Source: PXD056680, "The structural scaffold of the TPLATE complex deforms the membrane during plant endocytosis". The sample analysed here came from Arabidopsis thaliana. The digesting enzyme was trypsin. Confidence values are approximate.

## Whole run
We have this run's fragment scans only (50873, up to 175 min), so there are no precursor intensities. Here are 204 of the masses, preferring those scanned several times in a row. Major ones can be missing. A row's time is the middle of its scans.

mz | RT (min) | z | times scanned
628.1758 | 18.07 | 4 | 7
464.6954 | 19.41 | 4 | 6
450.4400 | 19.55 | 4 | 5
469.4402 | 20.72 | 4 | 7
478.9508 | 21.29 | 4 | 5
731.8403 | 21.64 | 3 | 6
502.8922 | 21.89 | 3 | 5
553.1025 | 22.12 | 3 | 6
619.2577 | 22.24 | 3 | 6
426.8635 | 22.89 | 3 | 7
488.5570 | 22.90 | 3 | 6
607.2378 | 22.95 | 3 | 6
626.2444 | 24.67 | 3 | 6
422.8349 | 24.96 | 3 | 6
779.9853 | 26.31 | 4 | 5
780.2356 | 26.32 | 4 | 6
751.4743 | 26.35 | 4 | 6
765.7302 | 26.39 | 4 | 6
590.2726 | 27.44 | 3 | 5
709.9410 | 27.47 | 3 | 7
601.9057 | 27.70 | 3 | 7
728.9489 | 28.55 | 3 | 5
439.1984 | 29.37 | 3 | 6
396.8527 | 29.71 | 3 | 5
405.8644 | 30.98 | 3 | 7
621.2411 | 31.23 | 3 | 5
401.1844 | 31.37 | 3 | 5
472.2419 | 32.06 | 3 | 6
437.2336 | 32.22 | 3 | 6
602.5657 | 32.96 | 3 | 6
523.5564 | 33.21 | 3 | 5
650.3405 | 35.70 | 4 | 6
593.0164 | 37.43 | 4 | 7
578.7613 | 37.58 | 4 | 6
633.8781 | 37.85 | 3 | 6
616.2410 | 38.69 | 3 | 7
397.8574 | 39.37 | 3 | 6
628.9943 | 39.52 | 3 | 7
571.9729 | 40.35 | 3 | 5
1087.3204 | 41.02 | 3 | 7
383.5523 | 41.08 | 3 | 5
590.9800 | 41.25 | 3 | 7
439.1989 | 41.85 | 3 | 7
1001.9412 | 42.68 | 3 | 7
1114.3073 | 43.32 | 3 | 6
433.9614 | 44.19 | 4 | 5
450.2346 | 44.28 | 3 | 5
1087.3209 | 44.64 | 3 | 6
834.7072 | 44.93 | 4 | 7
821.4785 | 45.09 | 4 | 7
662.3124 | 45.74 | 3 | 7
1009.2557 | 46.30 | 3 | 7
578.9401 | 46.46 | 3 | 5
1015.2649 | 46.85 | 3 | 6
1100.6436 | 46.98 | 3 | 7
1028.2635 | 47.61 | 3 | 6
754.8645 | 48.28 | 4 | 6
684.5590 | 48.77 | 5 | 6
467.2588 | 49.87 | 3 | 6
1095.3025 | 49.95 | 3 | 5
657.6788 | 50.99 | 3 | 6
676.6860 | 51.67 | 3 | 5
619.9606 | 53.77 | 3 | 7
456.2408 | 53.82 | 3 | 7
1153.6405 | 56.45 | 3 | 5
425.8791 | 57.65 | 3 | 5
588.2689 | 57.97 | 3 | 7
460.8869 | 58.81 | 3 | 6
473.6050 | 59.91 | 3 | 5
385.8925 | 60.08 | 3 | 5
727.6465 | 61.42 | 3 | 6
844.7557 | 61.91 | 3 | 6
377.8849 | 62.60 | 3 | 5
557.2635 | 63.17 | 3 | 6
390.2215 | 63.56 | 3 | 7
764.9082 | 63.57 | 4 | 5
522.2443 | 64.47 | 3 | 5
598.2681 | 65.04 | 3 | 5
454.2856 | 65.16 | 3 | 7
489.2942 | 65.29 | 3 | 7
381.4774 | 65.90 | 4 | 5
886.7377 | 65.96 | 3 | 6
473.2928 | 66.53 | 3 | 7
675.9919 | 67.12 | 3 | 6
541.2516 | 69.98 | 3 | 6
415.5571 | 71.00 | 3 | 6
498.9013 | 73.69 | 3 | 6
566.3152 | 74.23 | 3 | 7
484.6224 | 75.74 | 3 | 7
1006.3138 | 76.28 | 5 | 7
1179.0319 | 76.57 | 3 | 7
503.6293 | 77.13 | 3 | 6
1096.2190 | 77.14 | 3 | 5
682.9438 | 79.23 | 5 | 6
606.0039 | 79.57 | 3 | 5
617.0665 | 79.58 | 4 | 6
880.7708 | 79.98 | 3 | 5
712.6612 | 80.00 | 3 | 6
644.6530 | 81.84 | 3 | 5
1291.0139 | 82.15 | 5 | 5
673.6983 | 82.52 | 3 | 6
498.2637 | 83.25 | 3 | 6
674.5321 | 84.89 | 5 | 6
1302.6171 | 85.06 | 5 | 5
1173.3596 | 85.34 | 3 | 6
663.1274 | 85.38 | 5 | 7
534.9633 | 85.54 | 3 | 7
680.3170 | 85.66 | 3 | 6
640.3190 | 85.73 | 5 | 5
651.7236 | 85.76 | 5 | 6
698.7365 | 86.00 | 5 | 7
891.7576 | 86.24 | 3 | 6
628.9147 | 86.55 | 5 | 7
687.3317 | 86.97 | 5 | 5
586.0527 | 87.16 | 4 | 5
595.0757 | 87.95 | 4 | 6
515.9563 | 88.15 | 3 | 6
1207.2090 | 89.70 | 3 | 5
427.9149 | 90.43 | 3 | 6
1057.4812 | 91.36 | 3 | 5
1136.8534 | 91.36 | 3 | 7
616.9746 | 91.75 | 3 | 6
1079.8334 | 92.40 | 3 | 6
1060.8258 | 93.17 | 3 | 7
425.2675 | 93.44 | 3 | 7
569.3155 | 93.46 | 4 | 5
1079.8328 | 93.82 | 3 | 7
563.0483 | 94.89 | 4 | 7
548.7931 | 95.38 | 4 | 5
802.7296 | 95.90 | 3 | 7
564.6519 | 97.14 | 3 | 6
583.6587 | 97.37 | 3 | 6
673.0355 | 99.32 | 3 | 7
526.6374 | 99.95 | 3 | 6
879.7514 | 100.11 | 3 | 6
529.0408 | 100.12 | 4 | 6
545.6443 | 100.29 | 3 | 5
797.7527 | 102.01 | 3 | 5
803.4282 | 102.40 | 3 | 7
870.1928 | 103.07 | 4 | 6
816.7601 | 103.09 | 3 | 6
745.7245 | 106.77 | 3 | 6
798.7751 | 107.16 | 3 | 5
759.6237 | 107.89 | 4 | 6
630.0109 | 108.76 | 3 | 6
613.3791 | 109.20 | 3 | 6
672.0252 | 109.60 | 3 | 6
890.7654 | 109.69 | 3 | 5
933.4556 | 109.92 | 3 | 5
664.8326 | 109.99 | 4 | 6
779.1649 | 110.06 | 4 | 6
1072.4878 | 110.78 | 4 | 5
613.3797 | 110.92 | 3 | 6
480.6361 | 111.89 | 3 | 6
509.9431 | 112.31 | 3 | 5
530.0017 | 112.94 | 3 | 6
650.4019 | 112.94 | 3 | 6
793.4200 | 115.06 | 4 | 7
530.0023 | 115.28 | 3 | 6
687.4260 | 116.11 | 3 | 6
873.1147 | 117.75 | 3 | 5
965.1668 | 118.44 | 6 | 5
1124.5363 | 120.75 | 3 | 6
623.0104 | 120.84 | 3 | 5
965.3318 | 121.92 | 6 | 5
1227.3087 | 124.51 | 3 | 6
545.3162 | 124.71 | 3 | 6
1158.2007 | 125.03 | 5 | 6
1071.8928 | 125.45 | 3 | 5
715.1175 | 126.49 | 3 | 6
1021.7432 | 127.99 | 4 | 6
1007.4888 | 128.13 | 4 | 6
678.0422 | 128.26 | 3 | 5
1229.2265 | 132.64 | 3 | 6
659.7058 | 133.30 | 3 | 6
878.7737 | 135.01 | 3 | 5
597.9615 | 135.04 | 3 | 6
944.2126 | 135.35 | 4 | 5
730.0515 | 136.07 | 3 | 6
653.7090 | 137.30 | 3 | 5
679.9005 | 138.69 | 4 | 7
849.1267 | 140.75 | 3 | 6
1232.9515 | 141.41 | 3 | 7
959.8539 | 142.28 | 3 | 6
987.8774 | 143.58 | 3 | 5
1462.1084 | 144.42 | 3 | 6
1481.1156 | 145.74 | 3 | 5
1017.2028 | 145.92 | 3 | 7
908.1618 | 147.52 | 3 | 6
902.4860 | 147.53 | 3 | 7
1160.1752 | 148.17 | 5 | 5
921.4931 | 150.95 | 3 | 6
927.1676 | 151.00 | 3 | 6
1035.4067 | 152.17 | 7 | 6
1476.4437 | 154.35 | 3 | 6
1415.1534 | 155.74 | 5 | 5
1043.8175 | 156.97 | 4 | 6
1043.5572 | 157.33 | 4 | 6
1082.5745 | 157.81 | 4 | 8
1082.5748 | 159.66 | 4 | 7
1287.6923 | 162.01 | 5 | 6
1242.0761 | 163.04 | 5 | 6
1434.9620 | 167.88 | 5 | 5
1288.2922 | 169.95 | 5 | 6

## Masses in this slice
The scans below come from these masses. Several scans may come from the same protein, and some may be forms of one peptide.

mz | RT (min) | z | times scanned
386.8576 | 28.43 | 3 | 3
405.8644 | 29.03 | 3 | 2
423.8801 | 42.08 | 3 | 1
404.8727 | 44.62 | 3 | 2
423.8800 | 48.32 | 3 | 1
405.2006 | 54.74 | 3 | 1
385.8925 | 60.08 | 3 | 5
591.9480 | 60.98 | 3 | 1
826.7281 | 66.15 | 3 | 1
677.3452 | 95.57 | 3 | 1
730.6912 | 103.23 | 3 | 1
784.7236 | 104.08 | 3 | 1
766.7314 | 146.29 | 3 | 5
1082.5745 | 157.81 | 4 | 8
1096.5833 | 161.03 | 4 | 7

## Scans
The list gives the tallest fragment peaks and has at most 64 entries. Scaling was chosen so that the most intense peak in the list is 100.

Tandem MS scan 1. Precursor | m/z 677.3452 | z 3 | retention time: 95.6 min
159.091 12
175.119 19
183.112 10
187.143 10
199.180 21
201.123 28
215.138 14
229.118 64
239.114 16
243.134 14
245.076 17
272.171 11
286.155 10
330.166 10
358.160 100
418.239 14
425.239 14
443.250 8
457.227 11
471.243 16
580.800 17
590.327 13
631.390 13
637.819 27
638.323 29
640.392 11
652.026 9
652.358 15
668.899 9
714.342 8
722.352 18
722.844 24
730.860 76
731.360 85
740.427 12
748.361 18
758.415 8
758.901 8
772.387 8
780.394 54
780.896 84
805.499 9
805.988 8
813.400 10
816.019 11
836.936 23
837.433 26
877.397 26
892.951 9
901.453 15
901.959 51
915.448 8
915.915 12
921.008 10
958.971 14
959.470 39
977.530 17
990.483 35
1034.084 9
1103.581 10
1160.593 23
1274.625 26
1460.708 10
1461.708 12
Suggested sequence: LDEIVWNGLLENTDKDR (0.99)
Protein: Coatomer subunit zeta (AT9943_LOCUS1327, A0A7G2DVM6)
Explained peaks: y1 +R 175.119 | y3 +KD 418.239 | y6 +NTD 748.361 | y7 +E 877.397 | y8 +L 990.483 | y9 +L 1103.581 | y10 +G 1160.593 | y10²⁺ 580.800 | y11 +N 1274.625 | y11²⁺ 637.819 | y12 +W 1460.708 | y12²⁺ 730.860 | y13²⁺ +V 780.394 | y14²⁺ +I 836.936 | y15²⁺ +E 901.453 | y16²⁺ +D 958.971 | b2 +LD 229.118 | b3 +E 358.160 | b4 +I 471.243 | y12-NH3²⁺ 722.352 | y15-NH3²⁺ 892.951 | a2 201.123 | a3 330.166 | a4 443.250 | int. EI-CO 215.138 | int. EI 243.134 | int. DE 245.076 | int. VW 286.155 | int. DEIV 457.227 | Imm-W 159.091 | y11²⁺ 13C 638.323 | y12²⁺ 13C 731.360 | y13²⁺ 13C 780.896 | y14²⁺ 13C 837.433 | y12 13C 1461.708

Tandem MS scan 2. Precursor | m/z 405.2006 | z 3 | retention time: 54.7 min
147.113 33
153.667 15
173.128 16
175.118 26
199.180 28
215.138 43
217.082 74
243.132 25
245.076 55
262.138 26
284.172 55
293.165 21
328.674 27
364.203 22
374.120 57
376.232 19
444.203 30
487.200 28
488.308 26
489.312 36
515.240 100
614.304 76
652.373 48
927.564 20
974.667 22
Suggested sequence: N[Deamidated]EELLVAC[Carbamidomethyl]HK (0.98)
Protein: Coatomer subunit zeta (AT9943_LOCUS1327, A0A7G2DVM6)
Explained peaks: y1 +K 147.113 | y2 +H 284.172 | y3 +C[Carbamidomethyl] 444.203 | y4 +A 515.240 | y5 +V 614.304 | y6²⁺ +L 364.203 | b2 +N[Deamidated]E 245.076 | b3 +E 374.120 | b4 +L 487.200 | a2 217.082 | int. EL-CO 215.138 | int. EL 243.132

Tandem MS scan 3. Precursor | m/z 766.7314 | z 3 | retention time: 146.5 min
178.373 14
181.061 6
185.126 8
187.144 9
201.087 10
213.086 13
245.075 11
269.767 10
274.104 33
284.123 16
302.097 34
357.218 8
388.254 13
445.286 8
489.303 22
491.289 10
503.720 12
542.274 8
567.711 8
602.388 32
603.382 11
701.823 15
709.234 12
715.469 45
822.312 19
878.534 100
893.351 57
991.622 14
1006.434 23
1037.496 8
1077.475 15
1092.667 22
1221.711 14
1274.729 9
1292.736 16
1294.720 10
Suggested sequence: [Carbamidomethyl]-DEYDELALAETIYIITAAVK (0.35); DE[Carbamidomethyl]YDELALAETIYIITAAVK (0.15); D[Carbamidomethyl]EYDELALAETIYIITAAVK (0.10); DEYDE[Carbamidomethyl]LALAETIYIITAAVK (0.05)
The site of the modification is ambiguous.
Protein: Coatomer subunit zeta (AT9943_LOCUS1327, A0A7G2DVM6), if the peptide is right
Explained peaks for the first candidate: y4 388.254 | y5 +T 489.303 | y6 +I 602.388 | y7 +I 715.469 | y8 +Y 878.534 | y9 +I 991.622 | y10 +T 1092.667 | y11 +E 1221.711 | y12 +A 1292.736 | b2 +[Carbamidomethyl]-DE 302.097 | b5 +YDE 709.234 | b6 +L 822.312 | b7 +A 893.351 | b8 +L 1006.434 | b9 +A 1077.475 | y12-H2O 1274.729 | a2 274.104 | int. AE 201.087 | int. DE 245.075 | int. TIYI 491.289

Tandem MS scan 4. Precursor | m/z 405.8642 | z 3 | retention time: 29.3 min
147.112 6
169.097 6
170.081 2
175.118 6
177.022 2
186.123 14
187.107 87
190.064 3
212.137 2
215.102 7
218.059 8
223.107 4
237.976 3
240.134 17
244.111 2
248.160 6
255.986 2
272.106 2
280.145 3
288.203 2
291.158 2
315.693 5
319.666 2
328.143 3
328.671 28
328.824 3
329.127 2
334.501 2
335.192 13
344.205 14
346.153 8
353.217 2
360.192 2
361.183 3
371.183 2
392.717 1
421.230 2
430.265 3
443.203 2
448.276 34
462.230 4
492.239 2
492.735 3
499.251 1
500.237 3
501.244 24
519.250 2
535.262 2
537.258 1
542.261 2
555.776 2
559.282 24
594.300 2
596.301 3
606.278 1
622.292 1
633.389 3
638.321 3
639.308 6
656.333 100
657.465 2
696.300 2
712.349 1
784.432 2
Suggested sequence: DVC[Carbamidomethyl]GKPPTE[Carbamidomethyl]R (0.90)
Protein: Coatomer subunit zeta (AT9943_LOCUS1327, A0A7G2DVM6)
Explained peaks: y1 +R 175.118 | y2 +E[Carbamidomethyl] 361.183 | y3 +T 462.230 | y4 +P 559.282 | y4²⁺ 280.145 | y5 +P 656.333 | y5²⁺ 328.671 | y6 +K 784.432 | y6²⁺ 392.717 | y7²⁺ +G 421.230 | y8²⁺ +C[Carbamidomethyl] 501.244 | y8³⁺ 334.501 | b2 +DV 215.102 | y3-NH3²⁺ 223.107 | y4-NH3 542.261 | y5-H2O 638.321 | y5-NH3 639.308 | y5-H2O²⁺ 319.666 | y8-H2O²⁺ 492.239 | y8-NH3²⁺ 492.735 | a2 187.107 | int. GK 186.123 | int. C[Carbamidomethyl]G-CO 190.064 | int. C[Carbamidomethyl]G 218.059 | int. C[Carbamidomethyl]GK 346.153 | int. C[Carbamidomethyl]GKP 443.203

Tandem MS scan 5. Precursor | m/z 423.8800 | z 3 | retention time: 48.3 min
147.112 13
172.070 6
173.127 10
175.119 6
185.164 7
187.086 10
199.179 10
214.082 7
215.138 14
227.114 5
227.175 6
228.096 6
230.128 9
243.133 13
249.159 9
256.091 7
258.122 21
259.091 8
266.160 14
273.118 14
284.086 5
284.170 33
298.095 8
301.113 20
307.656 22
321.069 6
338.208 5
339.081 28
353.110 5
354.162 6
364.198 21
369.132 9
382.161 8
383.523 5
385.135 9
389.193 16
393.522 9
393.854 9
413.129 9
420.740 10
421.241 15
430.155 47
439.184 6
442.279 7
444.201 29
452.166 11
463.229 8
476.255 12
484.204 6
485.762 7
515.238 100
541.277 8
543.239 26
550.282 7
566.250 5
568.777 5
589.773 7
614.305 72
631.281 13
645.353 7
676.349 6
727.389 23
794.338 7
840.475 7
Against scan 2, the neutral mass is about 56.04 Da heavier. Recurring here: that scan's y1, y2, y3, y4, y5 and y6²⁺. Shifted by that mass: that scan's b2 to 301.113, b3 to 430.155, b4 to 543.239.
Suggested sequence: [Carbamidomethyl]-NEELLVAC[Carbamidomethyl]HK (0.85)
Protein: Coatomer subunit zeta (AT9943_LOCUS1327, A0A7G2DVM6)
Explained peaks: y1 +K 147.112 | y2 +H 284.170 | y3 +C[Carbamidomethyl] 444.201 | y4 +A 515.238 | y4²⁺ 258.122 | y5 +V 614.305 | y5²⁺ 307.656 | y6 +L 727.389 | y6²⁺ 364.198 | y7 +L 840.475 | y7²⁺ 420.740 | b1 +[Carbamidomethyl]-N 172.070 | b2 +E 301.113 | b3 +E 430.155 | b4 +L 543.239 | y2-H2O 266.160 | y8-H2O²⁺ 476.255 | b2-NH3 284.086 | b3-NH3 413.129 | a2 273.118 | int. LL-CO 199.179 | int. EL-CO 215.138 | int. LL 227.175 | int. EL 243.133 | int. EE 259.091 | int. C[Carbamidomethyl]H 298.095 | int. AC[Carbamidomethyl]H 369.132

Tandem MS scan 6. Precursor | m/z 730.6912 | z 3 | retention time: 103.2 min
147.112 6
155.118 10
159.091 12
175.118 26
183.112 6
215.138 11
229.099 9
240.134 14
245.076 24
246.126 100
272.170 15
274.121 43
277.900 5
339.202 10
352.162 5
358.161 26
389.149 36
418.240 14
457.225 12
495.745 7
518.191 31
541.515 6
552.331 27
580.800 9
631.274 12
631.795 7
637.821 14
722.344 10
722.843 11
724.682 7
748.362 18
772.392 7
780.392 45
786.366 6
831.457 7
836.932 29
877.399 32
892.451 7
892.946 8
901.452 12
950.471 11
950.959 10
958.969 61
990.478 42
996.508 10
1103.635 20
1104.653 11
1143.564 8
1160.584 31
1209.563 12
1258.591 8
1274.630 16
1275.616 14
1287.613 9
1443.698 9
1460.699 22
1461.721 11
Relative to scan 1, the neutral mass is about 160.04 Da heavier. Shared peaks include that scan's y10²⁺, y11, y11²⁺, y12, y13²⁺, y14²⁺, y15²⁺ and y16²⁺. Moved by the same mass: that scan's b2 to 389.149 (b3 here), b3 to 518.191 (b4 here), b4 to 631.274 (b5 here).
Suggested sequence: C[Carbamidomethyl]LDEIVWNGLLENTDKDR (0.99)
Protein: Coatomer subunit zeta (AT9943_LOCUS1327, A0A7G2DVM6)
Explained peaks: y1 +R 175.118 | y3 +KD 418.240 | y6 +NTD 748.362 | y7 +E 877.399 | y8 +L 990.478 | y8²⁺ 495.745 | y10 +GL 1160.584 | y10²⁺ 580.800 | y11 +N 1274.630 | y11²⁺ 637.821 | y12 +W 1460.699 | y13²⁺ +V 780.392 | y14²⁺ +I 836.932 | y15²⁺ +E 901.452 | y16²⁺ +D 958.969 | b2 +C[Carbamidomethyl]L 274.121 | b3 +D 389.149 | b4 +E 518.191 | b5 +I 631.274 | b16²⁺ 950.959 | y10-NH3 1143.564 | y12-NH3 1443.698 | y12-NH3²⁺ 722.344 | y15-H2O²⁺ 892.451 | y15-NH3²⁺ 892.946 | a2 246.126 | precursor-H2O³⁺ 724.682 | int. DE 245.076 | int. LDE 358.161 | int. DEIV 457.225 | Imm-W 159.091 | y12-NH3²⁺ 13C 722.843

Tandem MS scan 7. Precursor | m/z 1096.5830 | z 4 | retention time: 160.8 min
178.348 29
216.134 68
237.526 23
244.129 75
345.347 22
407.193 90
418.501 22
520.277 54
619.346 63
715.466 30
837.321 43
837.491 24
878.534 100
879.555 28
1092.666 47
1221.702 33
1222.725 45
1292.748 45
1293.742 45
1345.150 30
Suggested sequence: [Carbamidomethyl]-SVYIVYTMLGDVSIFLVGKDEYDELALAETIYIITAAVK (0.40)
Protein: Coatomer subunit zeta (AT9943_LOCUS1327, A0A7G2DVM6), if the peptide is right
Explained peaks: y7 715.466 | y8 +Y 878.534 | y10 +TI 1092.666 | y11 +E 1221.702 | y12 +A 1292.748 | b2 +[Carbamidomethyl]-SV 244.129 | b3 +Y 407.193 | b4 +I 520.277 | b5 +V 619.346 | a2 216.134 | y12 13C 1293.742

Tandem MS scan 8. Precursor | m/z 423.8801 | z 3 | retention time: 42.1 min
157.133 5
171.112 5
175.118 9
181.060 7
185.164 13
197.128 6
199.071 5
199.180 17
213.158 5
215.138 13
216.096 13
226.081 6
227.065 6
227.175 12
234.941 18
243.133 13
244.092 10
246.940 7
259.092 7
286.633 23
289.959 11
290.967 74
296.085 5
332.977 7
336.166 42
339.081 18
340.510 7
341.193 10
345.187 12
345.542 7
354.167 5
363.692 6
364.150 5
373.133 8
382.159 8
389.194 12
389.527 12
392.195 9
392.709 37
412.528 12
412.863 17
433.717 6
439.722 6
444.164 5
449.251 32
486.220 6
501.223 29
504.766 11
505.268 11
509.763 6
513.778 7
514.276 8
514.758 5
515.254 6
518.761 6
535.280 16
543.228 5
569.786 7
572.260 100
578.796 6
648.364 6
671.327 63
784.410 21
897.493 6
Suggested sequence: NEELLVAC[Carbamidomethyl]H[Carbamidomethyl]K (0.75)
Protein: Coatomer subunit zeta (AT9943_LOCUS1327, A0A7G2DVM6), if the peptide is right
Explained peaks: y2 +H[Carbamidomethyl]K 341.193 | y3 +C[Carbamidomethyl] 501.223 | y4 +A 572.260 | y4²⁺ 286.633 | y5 +V 671.327 | y5²⁺ 336.166 | y6 +L 784.410 | y6²⁺ 392.709 | y7 +L 897.493 | y7²⁺ 449.251 | b2 +NE 244.092 | b3 +E 373.133 | b4 +L 486.220 | y8-H2O²⁺ 504.766 | y9-NH3²⁺ 569.786 | b2-H2O 226.081 | b2-NH3 227.065 | a2 216.096 | int. VA 171.112 | int. LV-CO 185.164 | int. LL-CO 199.180 | int. LV 213.158 | int. EL-CO 215.138 | int. LL 227.175 | int. EL 243.133 | int. EE 259.092 | y8-H2O²⁺ 13C 505.268

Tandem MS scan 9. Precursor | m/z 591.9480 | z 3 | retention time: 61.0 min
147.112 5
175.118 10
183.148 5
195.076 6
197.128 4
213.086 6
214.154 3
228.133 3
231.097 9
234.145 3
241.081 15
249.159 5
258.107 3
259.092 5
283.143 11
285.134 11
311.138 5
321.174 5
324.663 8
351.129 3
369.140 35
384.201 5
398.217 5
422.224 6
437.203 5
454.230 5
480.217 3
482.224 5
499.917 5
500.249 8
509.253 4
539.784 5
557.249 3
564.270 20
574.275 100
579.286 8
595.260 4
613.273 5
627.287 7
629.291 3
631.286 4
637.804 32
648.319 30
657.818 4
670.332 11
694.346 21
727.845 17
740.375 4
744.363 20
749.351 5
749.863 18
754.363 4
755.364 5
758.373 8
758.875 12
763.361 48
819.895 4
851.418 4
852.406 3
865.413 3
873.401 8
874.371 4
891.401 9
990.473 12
Suggested sequence: EEQIFHVQDPETSSK (0.99)
Protein: RAF-like serine/threonine-protein kinase 24 (RAF24, O64768)
Explained peaks: y1 +K 147.112 | y2 +S 234.145 | y3 +S 321.174 | y4 +T 422.224 | y6 +PE 648.319 | y6²⁺ 324.663 | y8 +QD 891.401 | y9 +V 990.473 | y10²⁺ +H 564.270 | y11²⁺ +F 637.804 | y12²⁺ +I 694.346 | y13²⁺ +Q 758.373 | b2 +EE 259.092 | y8-H2O 873.401 | y8-NH3 874.371 | y8-H2O²⁺ 437.203 | y13-NH3²⁺ 749.863 | b2-H2O 241.081 | b3-H2O 369.140 | b4-H2O 482.224 | b5-H2O 629.291 | b7-H2O 865.413 | a2 231.097 | int. DP 213.086 | int. VQ 228.133 | int. EQ 258.107 | int. FH 285.134 | int. FHV 384.201 | int. IFH 398.217 | int. HVQD 480.217 | y13²⁺ 13C 758.875

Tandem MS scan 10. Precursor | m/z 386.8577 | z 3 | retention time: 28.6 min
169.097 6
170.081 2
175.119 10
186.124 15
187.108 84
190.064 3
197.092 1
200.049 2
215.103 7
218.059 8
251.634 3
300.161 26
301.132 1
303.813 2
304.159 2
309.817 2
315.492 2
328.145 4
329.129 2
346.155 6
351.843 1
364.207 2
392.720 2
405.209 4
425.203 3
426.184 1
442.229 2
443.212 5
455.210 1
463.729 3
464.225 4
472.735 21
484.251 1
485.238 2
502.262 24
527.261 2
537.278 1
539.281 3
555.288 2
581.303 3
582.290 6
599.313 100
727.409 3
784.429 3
Compared with scan 4, this peptide measures about 57.02 Da lighter. Recurring here: that scan's b2 and y1. Shifted by that mass, divided by the ion's charge: scan 4's y2 to 304.159, y3 to 405.209, y4 to 502.262, y4²⁺ to 251.634, y5 to 599.313.
Suggested sequence: DVC[Carbamidomethyl]GKPPTER (0.99)
Protein: Coatomer subunit zeta (AT9943_LOCUS1327, A0A7G2DVM6)
Explained peaks: y1 +R 175.119 | y2 +E 304.159 | y3 +T 405.209 | y4 +P 502.262 | y4²⁺ 251.634 | y5 +P 599.313 | y5²⁺ 300.161 | y6 +K 727.409 | y6²⁺ 364.207 | y7 +G 784.429 | y7²⁺ 392.720 | y8²⁺ +C[Carbamidomethyl] 472.735 | y8³⁺ 315.492 | b2 +DV 215.103 | y4-H2O 484.251 | y4-NH3 485.238 | y5-H2O 581.303 | y5-NH3 582.290 | y8-H2O²⁺ 463.729 | y8-NH3²⁺ 464.225 | b2-H2O 197.092 | a2 187.108 | int. GK 186.124 | int. C[Carbamidomethyl]G-CO 190.064 | int. C[Carbamidomethyl]G 218.059 | int. C[Carbamidomethyl]GK 346.155 | int. PPTE 425.203

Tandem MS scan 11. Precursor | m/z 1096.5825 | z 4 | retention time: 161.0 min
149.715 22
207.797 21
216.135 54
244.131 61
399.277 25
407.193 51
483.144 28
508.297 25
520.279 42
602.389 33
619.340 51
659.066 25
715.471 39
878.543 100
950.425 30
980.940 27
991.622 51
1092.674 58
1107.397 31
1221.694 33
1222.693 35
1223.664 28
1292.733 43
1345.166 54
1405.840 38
Suggested sequence: [Carbamidomethyl]-SVYIVYTMLGDVSIFLVGKDEYDELALAETIYIITAAVK (0.35)
Protein: Coatomer subunit zeta (AT9943_LOCUS1327, A0A7G2DVM6), if the peptide is right
Explained peaks: y6 602.389 | y7 +I 715.471 | y8 +Y 878.543 | y9 +I 991.622 | y10 +T 1092.674 | y11 +E 1221.694 | y12 +A 1292.733 | y13 +L 1405.840 | b2 +[Carbamidomethyl]-SV 244.131 | b3 +Y 407.193 | b4 +I 520.279 | b5 +V 619.340 | a2 216.135 | y11 13C 1222.693

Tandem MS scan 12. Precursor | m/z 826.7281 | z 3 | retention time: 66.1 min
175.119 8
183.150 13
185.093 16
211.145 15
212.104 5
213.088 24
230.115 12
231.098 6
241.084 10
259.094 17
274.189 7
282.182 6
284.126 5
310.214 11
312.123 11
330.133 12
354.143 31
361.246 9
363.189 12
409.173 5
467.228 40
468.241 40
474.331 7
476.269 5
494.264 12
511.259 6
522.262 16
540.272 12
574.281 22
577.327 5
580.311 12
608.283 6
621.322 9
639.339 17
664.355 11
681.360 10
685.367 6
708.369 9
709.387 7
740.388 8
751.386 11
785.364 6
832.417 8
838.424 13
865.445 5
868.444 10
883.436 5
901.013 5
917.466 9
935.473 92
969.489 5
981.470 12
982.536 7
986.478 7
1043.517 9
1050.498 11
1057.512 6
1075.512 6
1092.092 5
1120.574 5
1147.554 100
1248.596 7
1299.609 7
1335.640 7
Suggested sequence: EEAPIVTQTSSSTPDPSSSTLSEK (0.99)
Protein: RAF-like serine/threonine-protein kinase 24 (RAF24, O64768)
Explained peaks: y3 +SEK 363.189 | y4 +L 476.269 | y5 +T 577.327 | y6 +S 664.355 | y7 +S 751.386 | y8 +S 838.424 | y9 +P 935.473 | y9²⁺ 468.241 | y10 +D 1050.498 | y11 +P 1147.554 | y11²⁺ 574.281 | y12 +T 1248.596 | y13 +S 1335.640 | b2 +EE 259.094 | b3 +A 330.133 | b5 +PI 540.272 | b6 +V 639.339 | b7 +T 740.388 | b8 +Q 868.444 | b9 +T 969.489 | y9-H2O 917.466 | b2-H2O 241.084 | b3-H2O 312.123 | b4-H2O 409.173 | b5-H2O 522.262 | b6-H2O 621.322 | a2 231.098 | int. PI-CO 183.150 | int. PS 185.093 | int. PI 211.145 | int. TQ-H2O 212.104 | int. PD 213.088 | int. TQ 230.115 | int. API 282.182 | int. PIV 310.214

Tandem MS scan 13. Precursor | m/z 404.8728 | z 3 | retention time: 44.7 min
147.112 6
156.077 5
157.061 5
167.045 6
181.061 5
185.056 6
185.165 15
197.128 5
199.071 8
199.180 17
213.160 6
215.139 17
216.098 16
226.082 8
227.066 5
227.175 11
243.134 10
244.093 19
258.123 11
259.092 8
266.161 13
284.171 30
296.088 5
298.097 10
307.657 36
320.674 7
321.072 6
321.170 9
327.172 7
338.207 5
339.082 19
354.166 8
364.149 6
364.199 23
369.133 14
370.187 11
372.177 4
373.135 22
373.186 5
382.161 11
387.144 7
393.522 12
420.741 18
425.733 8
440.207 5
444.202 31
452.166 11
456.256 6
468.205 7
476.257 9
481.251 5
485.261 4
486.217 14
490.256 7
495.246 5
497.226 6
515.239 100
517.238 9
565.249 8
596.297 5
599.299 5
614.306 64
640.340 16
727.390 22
Against scan 5, this peptide measures about 57.02 Da lighter. Shared peaks include scan 5's y3, y4, y4²⁺, y5, y5²⁺, y6, y6²⁺ and y7²⁺. Moved by the same mass: scan 5's b2 to 244.093, b3 to 373.135, b4 to 486.217.
Suggested sequence: NEELLVAC[Carbamidomethyl]HK (0.99)
Protein: Coatomer subunit zeta (AT9943_LOCUS1327, A0A7G2DVM6)
Explained peaks: y1 +K 147.112 | y2 +H 284.171 | y3 +C[Carbamidomethyl] 444.202 | y4 +A 515.239 | y4²⁺ 258.123 | y5 +V 614.306 | y5²⁺ 307.657 | y6 +L 727.390 | y6²⁺ 364.199 | y7²⁺ +L 420.741 | y8²⁺ +E 485.261 | b2 +NE 244.093 | b3 +E 373.135 | b4 +L 486.217 | b5 +L 599.299 | y2-H2O 266.161 | y4-H2O 497.226 | y8-H2O²⁺ 476.257 | b2-H2O 226.082 | b2-NH3 227.066 | b4-H2O 468.205 | a2 216.098 | int. LV-CO 185.165 | int. LL-CO 199.180 | int. LV 213.160 | int. EL-CO 215.139 | int. LL 227.175 | int. EL 243.134 | int. EE 259.092 | int. C[Carbamidomethyl]H 298.097 | int. EEL-H2O 354.166 | int. AC[Carbamidomethyl]H 369.133 | int. EEL 372.177

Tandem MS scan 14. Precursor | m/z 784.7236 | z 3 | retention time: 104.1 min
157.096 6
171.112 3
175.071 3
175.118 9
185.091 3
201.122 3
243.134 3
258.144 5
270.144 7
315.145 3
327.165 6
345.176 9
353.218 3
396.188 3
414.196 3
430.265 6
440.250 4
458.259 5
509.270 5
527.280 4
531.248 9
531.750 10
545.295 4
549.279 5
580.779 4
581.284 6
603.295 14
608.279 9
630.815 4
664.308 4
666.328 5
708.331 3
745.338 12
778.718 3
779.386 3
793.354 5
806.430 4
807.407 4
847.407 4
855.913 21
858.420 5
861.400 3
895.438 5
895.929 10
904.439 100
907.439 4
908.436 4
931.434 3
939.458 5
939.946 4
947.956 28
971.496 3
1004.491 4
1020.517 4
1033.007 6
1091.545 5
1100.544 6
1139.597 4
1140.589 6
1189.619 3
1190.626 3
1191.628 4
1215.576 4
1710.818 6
Suggested sequence: SSLGLSPPGNNLDELLHGNFDR (0.99)
Protein: RAF-like serine/threonine-protein kinase 24 (RAF24, O64768)
Explained peaks: y1 +R 175.118 | y5 608.279 | y6 +H 745.338 | y7 +L 858.420 | y8 +L 971.496 | y9 +E 1100.544 | y10 +D 1215.576 | y15 1710.818 | y15²⁺ 855.913 | y16²⁺ +P 904.439 | y17²⁺ +S 947.956 | y18²⁺ +L 1004.491 | y19²⁺ +G 1033.007 | b2 +SS 175.071 | b4 +LG 345.176 | b5 +L 458.259 | b6 +S 545.295 | y15-NH3²⁺ 847.407 | y16-H2O²⁺ 895.438 | y16-NH3²⁺ 895.929 | b3-H2O 270.144 | b4-H2O 327.165 | b5-H2O 440.250 | b6-H2O 527.280 | a5 430.265 | precursor-H2O³⁺ 778.718 | int. SP-CO 157.096 | int. LG 171.112 | int. SP 185.091 | int. SL 201.122 | int. EL 243.134 | int. SLG 258.144

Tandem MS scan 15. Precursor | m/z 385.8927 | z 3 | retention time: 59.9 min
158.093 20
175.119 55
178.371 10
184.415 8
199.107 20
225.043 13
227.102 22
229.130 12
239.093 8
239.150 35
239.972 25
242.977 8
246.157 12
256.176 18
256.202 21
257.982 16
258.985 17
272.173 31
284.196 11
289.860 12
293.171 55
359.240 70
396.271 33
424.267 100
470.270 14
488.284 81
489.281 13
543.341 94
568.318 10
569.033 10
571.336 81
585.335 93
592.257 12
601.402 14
Suggested sequence: VRPAFPEIAR (0.99)
Protein: RAF-like serine/threonine-protein kinase 24 (RAF24, O64768)
Explained peaks: y1 +R 175.119 | y2 +A 246.157 | y3 +I 359.240 | y4 +E 488.284 | y5 +P 585.335 | y5²⁺ 293.171 | b2 +VR 256.176 | b4 +PA 424.267 | b5 +F 571.336 | y1-NH3 158.093 | y2-NH3 229.130 | y4-H2O 470.270 | b2-NH3 239.150 | a4 396.271 | a5 543.341 | int. PE-CO 199.107 | int. PE 227.102

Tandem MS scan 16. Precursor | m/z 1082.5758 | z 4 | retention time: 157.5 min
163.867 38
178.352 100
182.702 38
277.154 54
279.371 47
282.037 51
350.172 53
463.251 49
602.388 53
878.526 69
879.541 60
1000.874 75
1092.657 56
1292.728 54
Suggested sequence: SVYIVYTMLGDVSIFLVGKDEYDELALAETIYIITAAVK with an M+1 precursor (0.60)
Protein: Coatomer subunit zeta (AT9943_LOCUS1327, A0A7G2DVM6), if the peptide is right
Explained peaks: y6 602.388 | y8 +YI 878.526 | y10 +TI 1092.657 | y12 +AE 1292.728 | b3 +SVY 350.172 | b4 +I 463.251 | int. YI 277.154

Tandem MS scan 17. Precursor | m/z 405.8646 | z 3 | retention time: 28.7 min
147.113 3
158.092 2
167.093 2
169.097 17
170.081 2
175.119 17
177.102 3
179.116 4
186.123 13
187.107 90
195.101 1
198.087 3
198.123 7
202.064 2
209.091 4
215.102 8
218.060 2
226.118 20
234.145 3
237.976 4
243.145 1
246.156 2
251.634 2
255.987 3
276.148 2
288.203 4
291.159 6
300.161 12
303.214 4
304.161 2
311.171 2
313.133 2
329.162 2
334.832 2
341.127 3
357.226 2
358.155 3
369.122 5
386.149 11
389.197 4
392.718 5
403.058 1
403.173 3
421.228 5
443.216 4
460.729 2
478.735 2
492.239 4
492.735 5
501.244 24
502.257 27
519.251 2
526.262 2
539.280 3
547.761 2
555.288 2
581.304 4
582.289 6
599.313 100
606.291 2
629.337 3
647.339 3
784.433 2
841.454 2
The same precursor as scan 4. A modification may sit on another residue here, which would move the fragments between the two sites. The peaks in common include scan 4's b2, y1, y6, y6²⁺, y7²⁺ and y8²⁺.
Suggested sequence: DVC[Carbamidomethyl]GK[Carbamidomethyl]PPTER (0.90)
Protein: Coatomer subunit zeta (AT9943_LOCUS1327, A0A7G2DVM6)
Explained peaks: y1 +R 175.119 | y2 +E 304.161 | y4 +PT 502.257 | y4²⁺ 251.634 | y5 +P 599.313 | y5²⁺ 300.161 | y6 +K[Carbamidomethyl] 784.433 | y6²⁺ 392.718 | y7 +G 841.454 | y7²⁺ 421.228 | y8²⁺ +C[Carbamidomethyl] 501.244 | b2 +DV 215.102 | y1-NH3 158.092 | y5-H2O 581.304 | y5-NH3 582.289 | y8-H2O²⁺ 492.239 | y8-NH3²⁺ 492.735 | a2 187.107 | int. C[Carbamidomethyl]G 218.060 | int. GK[Carbamidomethyl] 243.145 | int. C[Carbamidomethyl]GK[Carbamidomethyl] 403.173

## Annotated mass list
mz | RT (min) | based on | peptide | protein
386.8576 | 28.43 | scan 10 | DVC[Carbamidomethyl]GKPPTER | Coatomer subunit zeta (A0A7G2DVM6)
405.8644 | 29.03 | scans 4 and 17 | DVC[Carbamidomethyl]GK[Carbamidomethyl]PPTER | Coatomer subunit zeta (A0A7G2DVM6)
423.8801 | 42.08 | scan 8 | NEELLVAC[Carbamidomethyl]H[Carbamidomethyl]K (uncertain) | Coatomer subunit zeta (A0A7G2DVM6), if the peptide is right
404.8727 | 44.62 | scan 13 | NEELLVAC[Carbamidomethyl]HK | Coatomer subunit zeta (A0A7G2DVM6)
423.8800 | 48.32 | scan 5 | [Carbamidomethyl]-NEELLVAC[Carbamidomethyl]HK | Coatomer subunit zeta (A0A7G2DVM6)
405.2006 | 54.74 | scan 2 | N[Deamidated]EELLVAC[Carbamidomethyl]HK | Coatomer subunit zeta (A0A7G2DVM6)
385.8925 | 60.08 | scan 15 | VRPAFPEIAR | RAF24
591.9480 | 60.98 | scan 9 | EEQIFHVQDPETSSK | RAF24
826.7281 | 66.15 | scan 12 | EEAPIVTQTSSSTPDPSSSTLSEK | RAF24
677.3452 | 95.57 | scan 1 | LDEIVWNGLLENTDKDR | Coatomer subunit zeta (A0A7G2DVM6)
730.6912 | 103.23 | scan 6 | C[Carbamidomethyl]LDEIVWNGLLENTDKDR | Coatomer subunit zeta (A0A7G2DVM6)
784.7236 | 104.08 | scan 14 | SSLGLSPPGNNLDELLHGNFDR | RAF24
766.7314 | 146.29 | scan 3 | [Carbamidomethyl]-DEYDELALAETIYIITAAVK (only a guess) | Coatomer subunit zeta (A0A7G2DVM6), if the peptide is right
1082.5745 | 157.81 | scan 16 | SVYIVYTMLGDVSIFLVGKDEYDELALAETIYIITAAVK with an M+1 precursor (uncertain) | Coatomer subunit zeta (A0A7G2DVM6), if the peptide is right
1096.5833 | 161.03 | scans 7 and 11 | [Carbamidomethyl]-SVYIVYTMLGDVSIFLVGKDEYDELALAETIYIITAAVK (only a guess) | Coatomer subunit zeta (A0A7G2DVM6), if the peptide is right

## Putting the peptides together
- Scans 1, 2, 4, 5, 6, 10, 13 and 17: 4 peptides of Coatomer subunit zeta (AT9943_LOCUS1327, A0A7G2DVM6). These scans cover residues 86-95, 135-144 and 156-173 of its 186 residues. Scans 3, 7, 8, 11 and 16 may belong here too.
- Scans 9, 12, 14 and 15: 4 peptides of RAF-like serine/threonine-protein kinase 24 (RAF24, O64768). These scans cover residues 312-333, 451-465, 527-550 and 1225-1234 of its 1257 residues.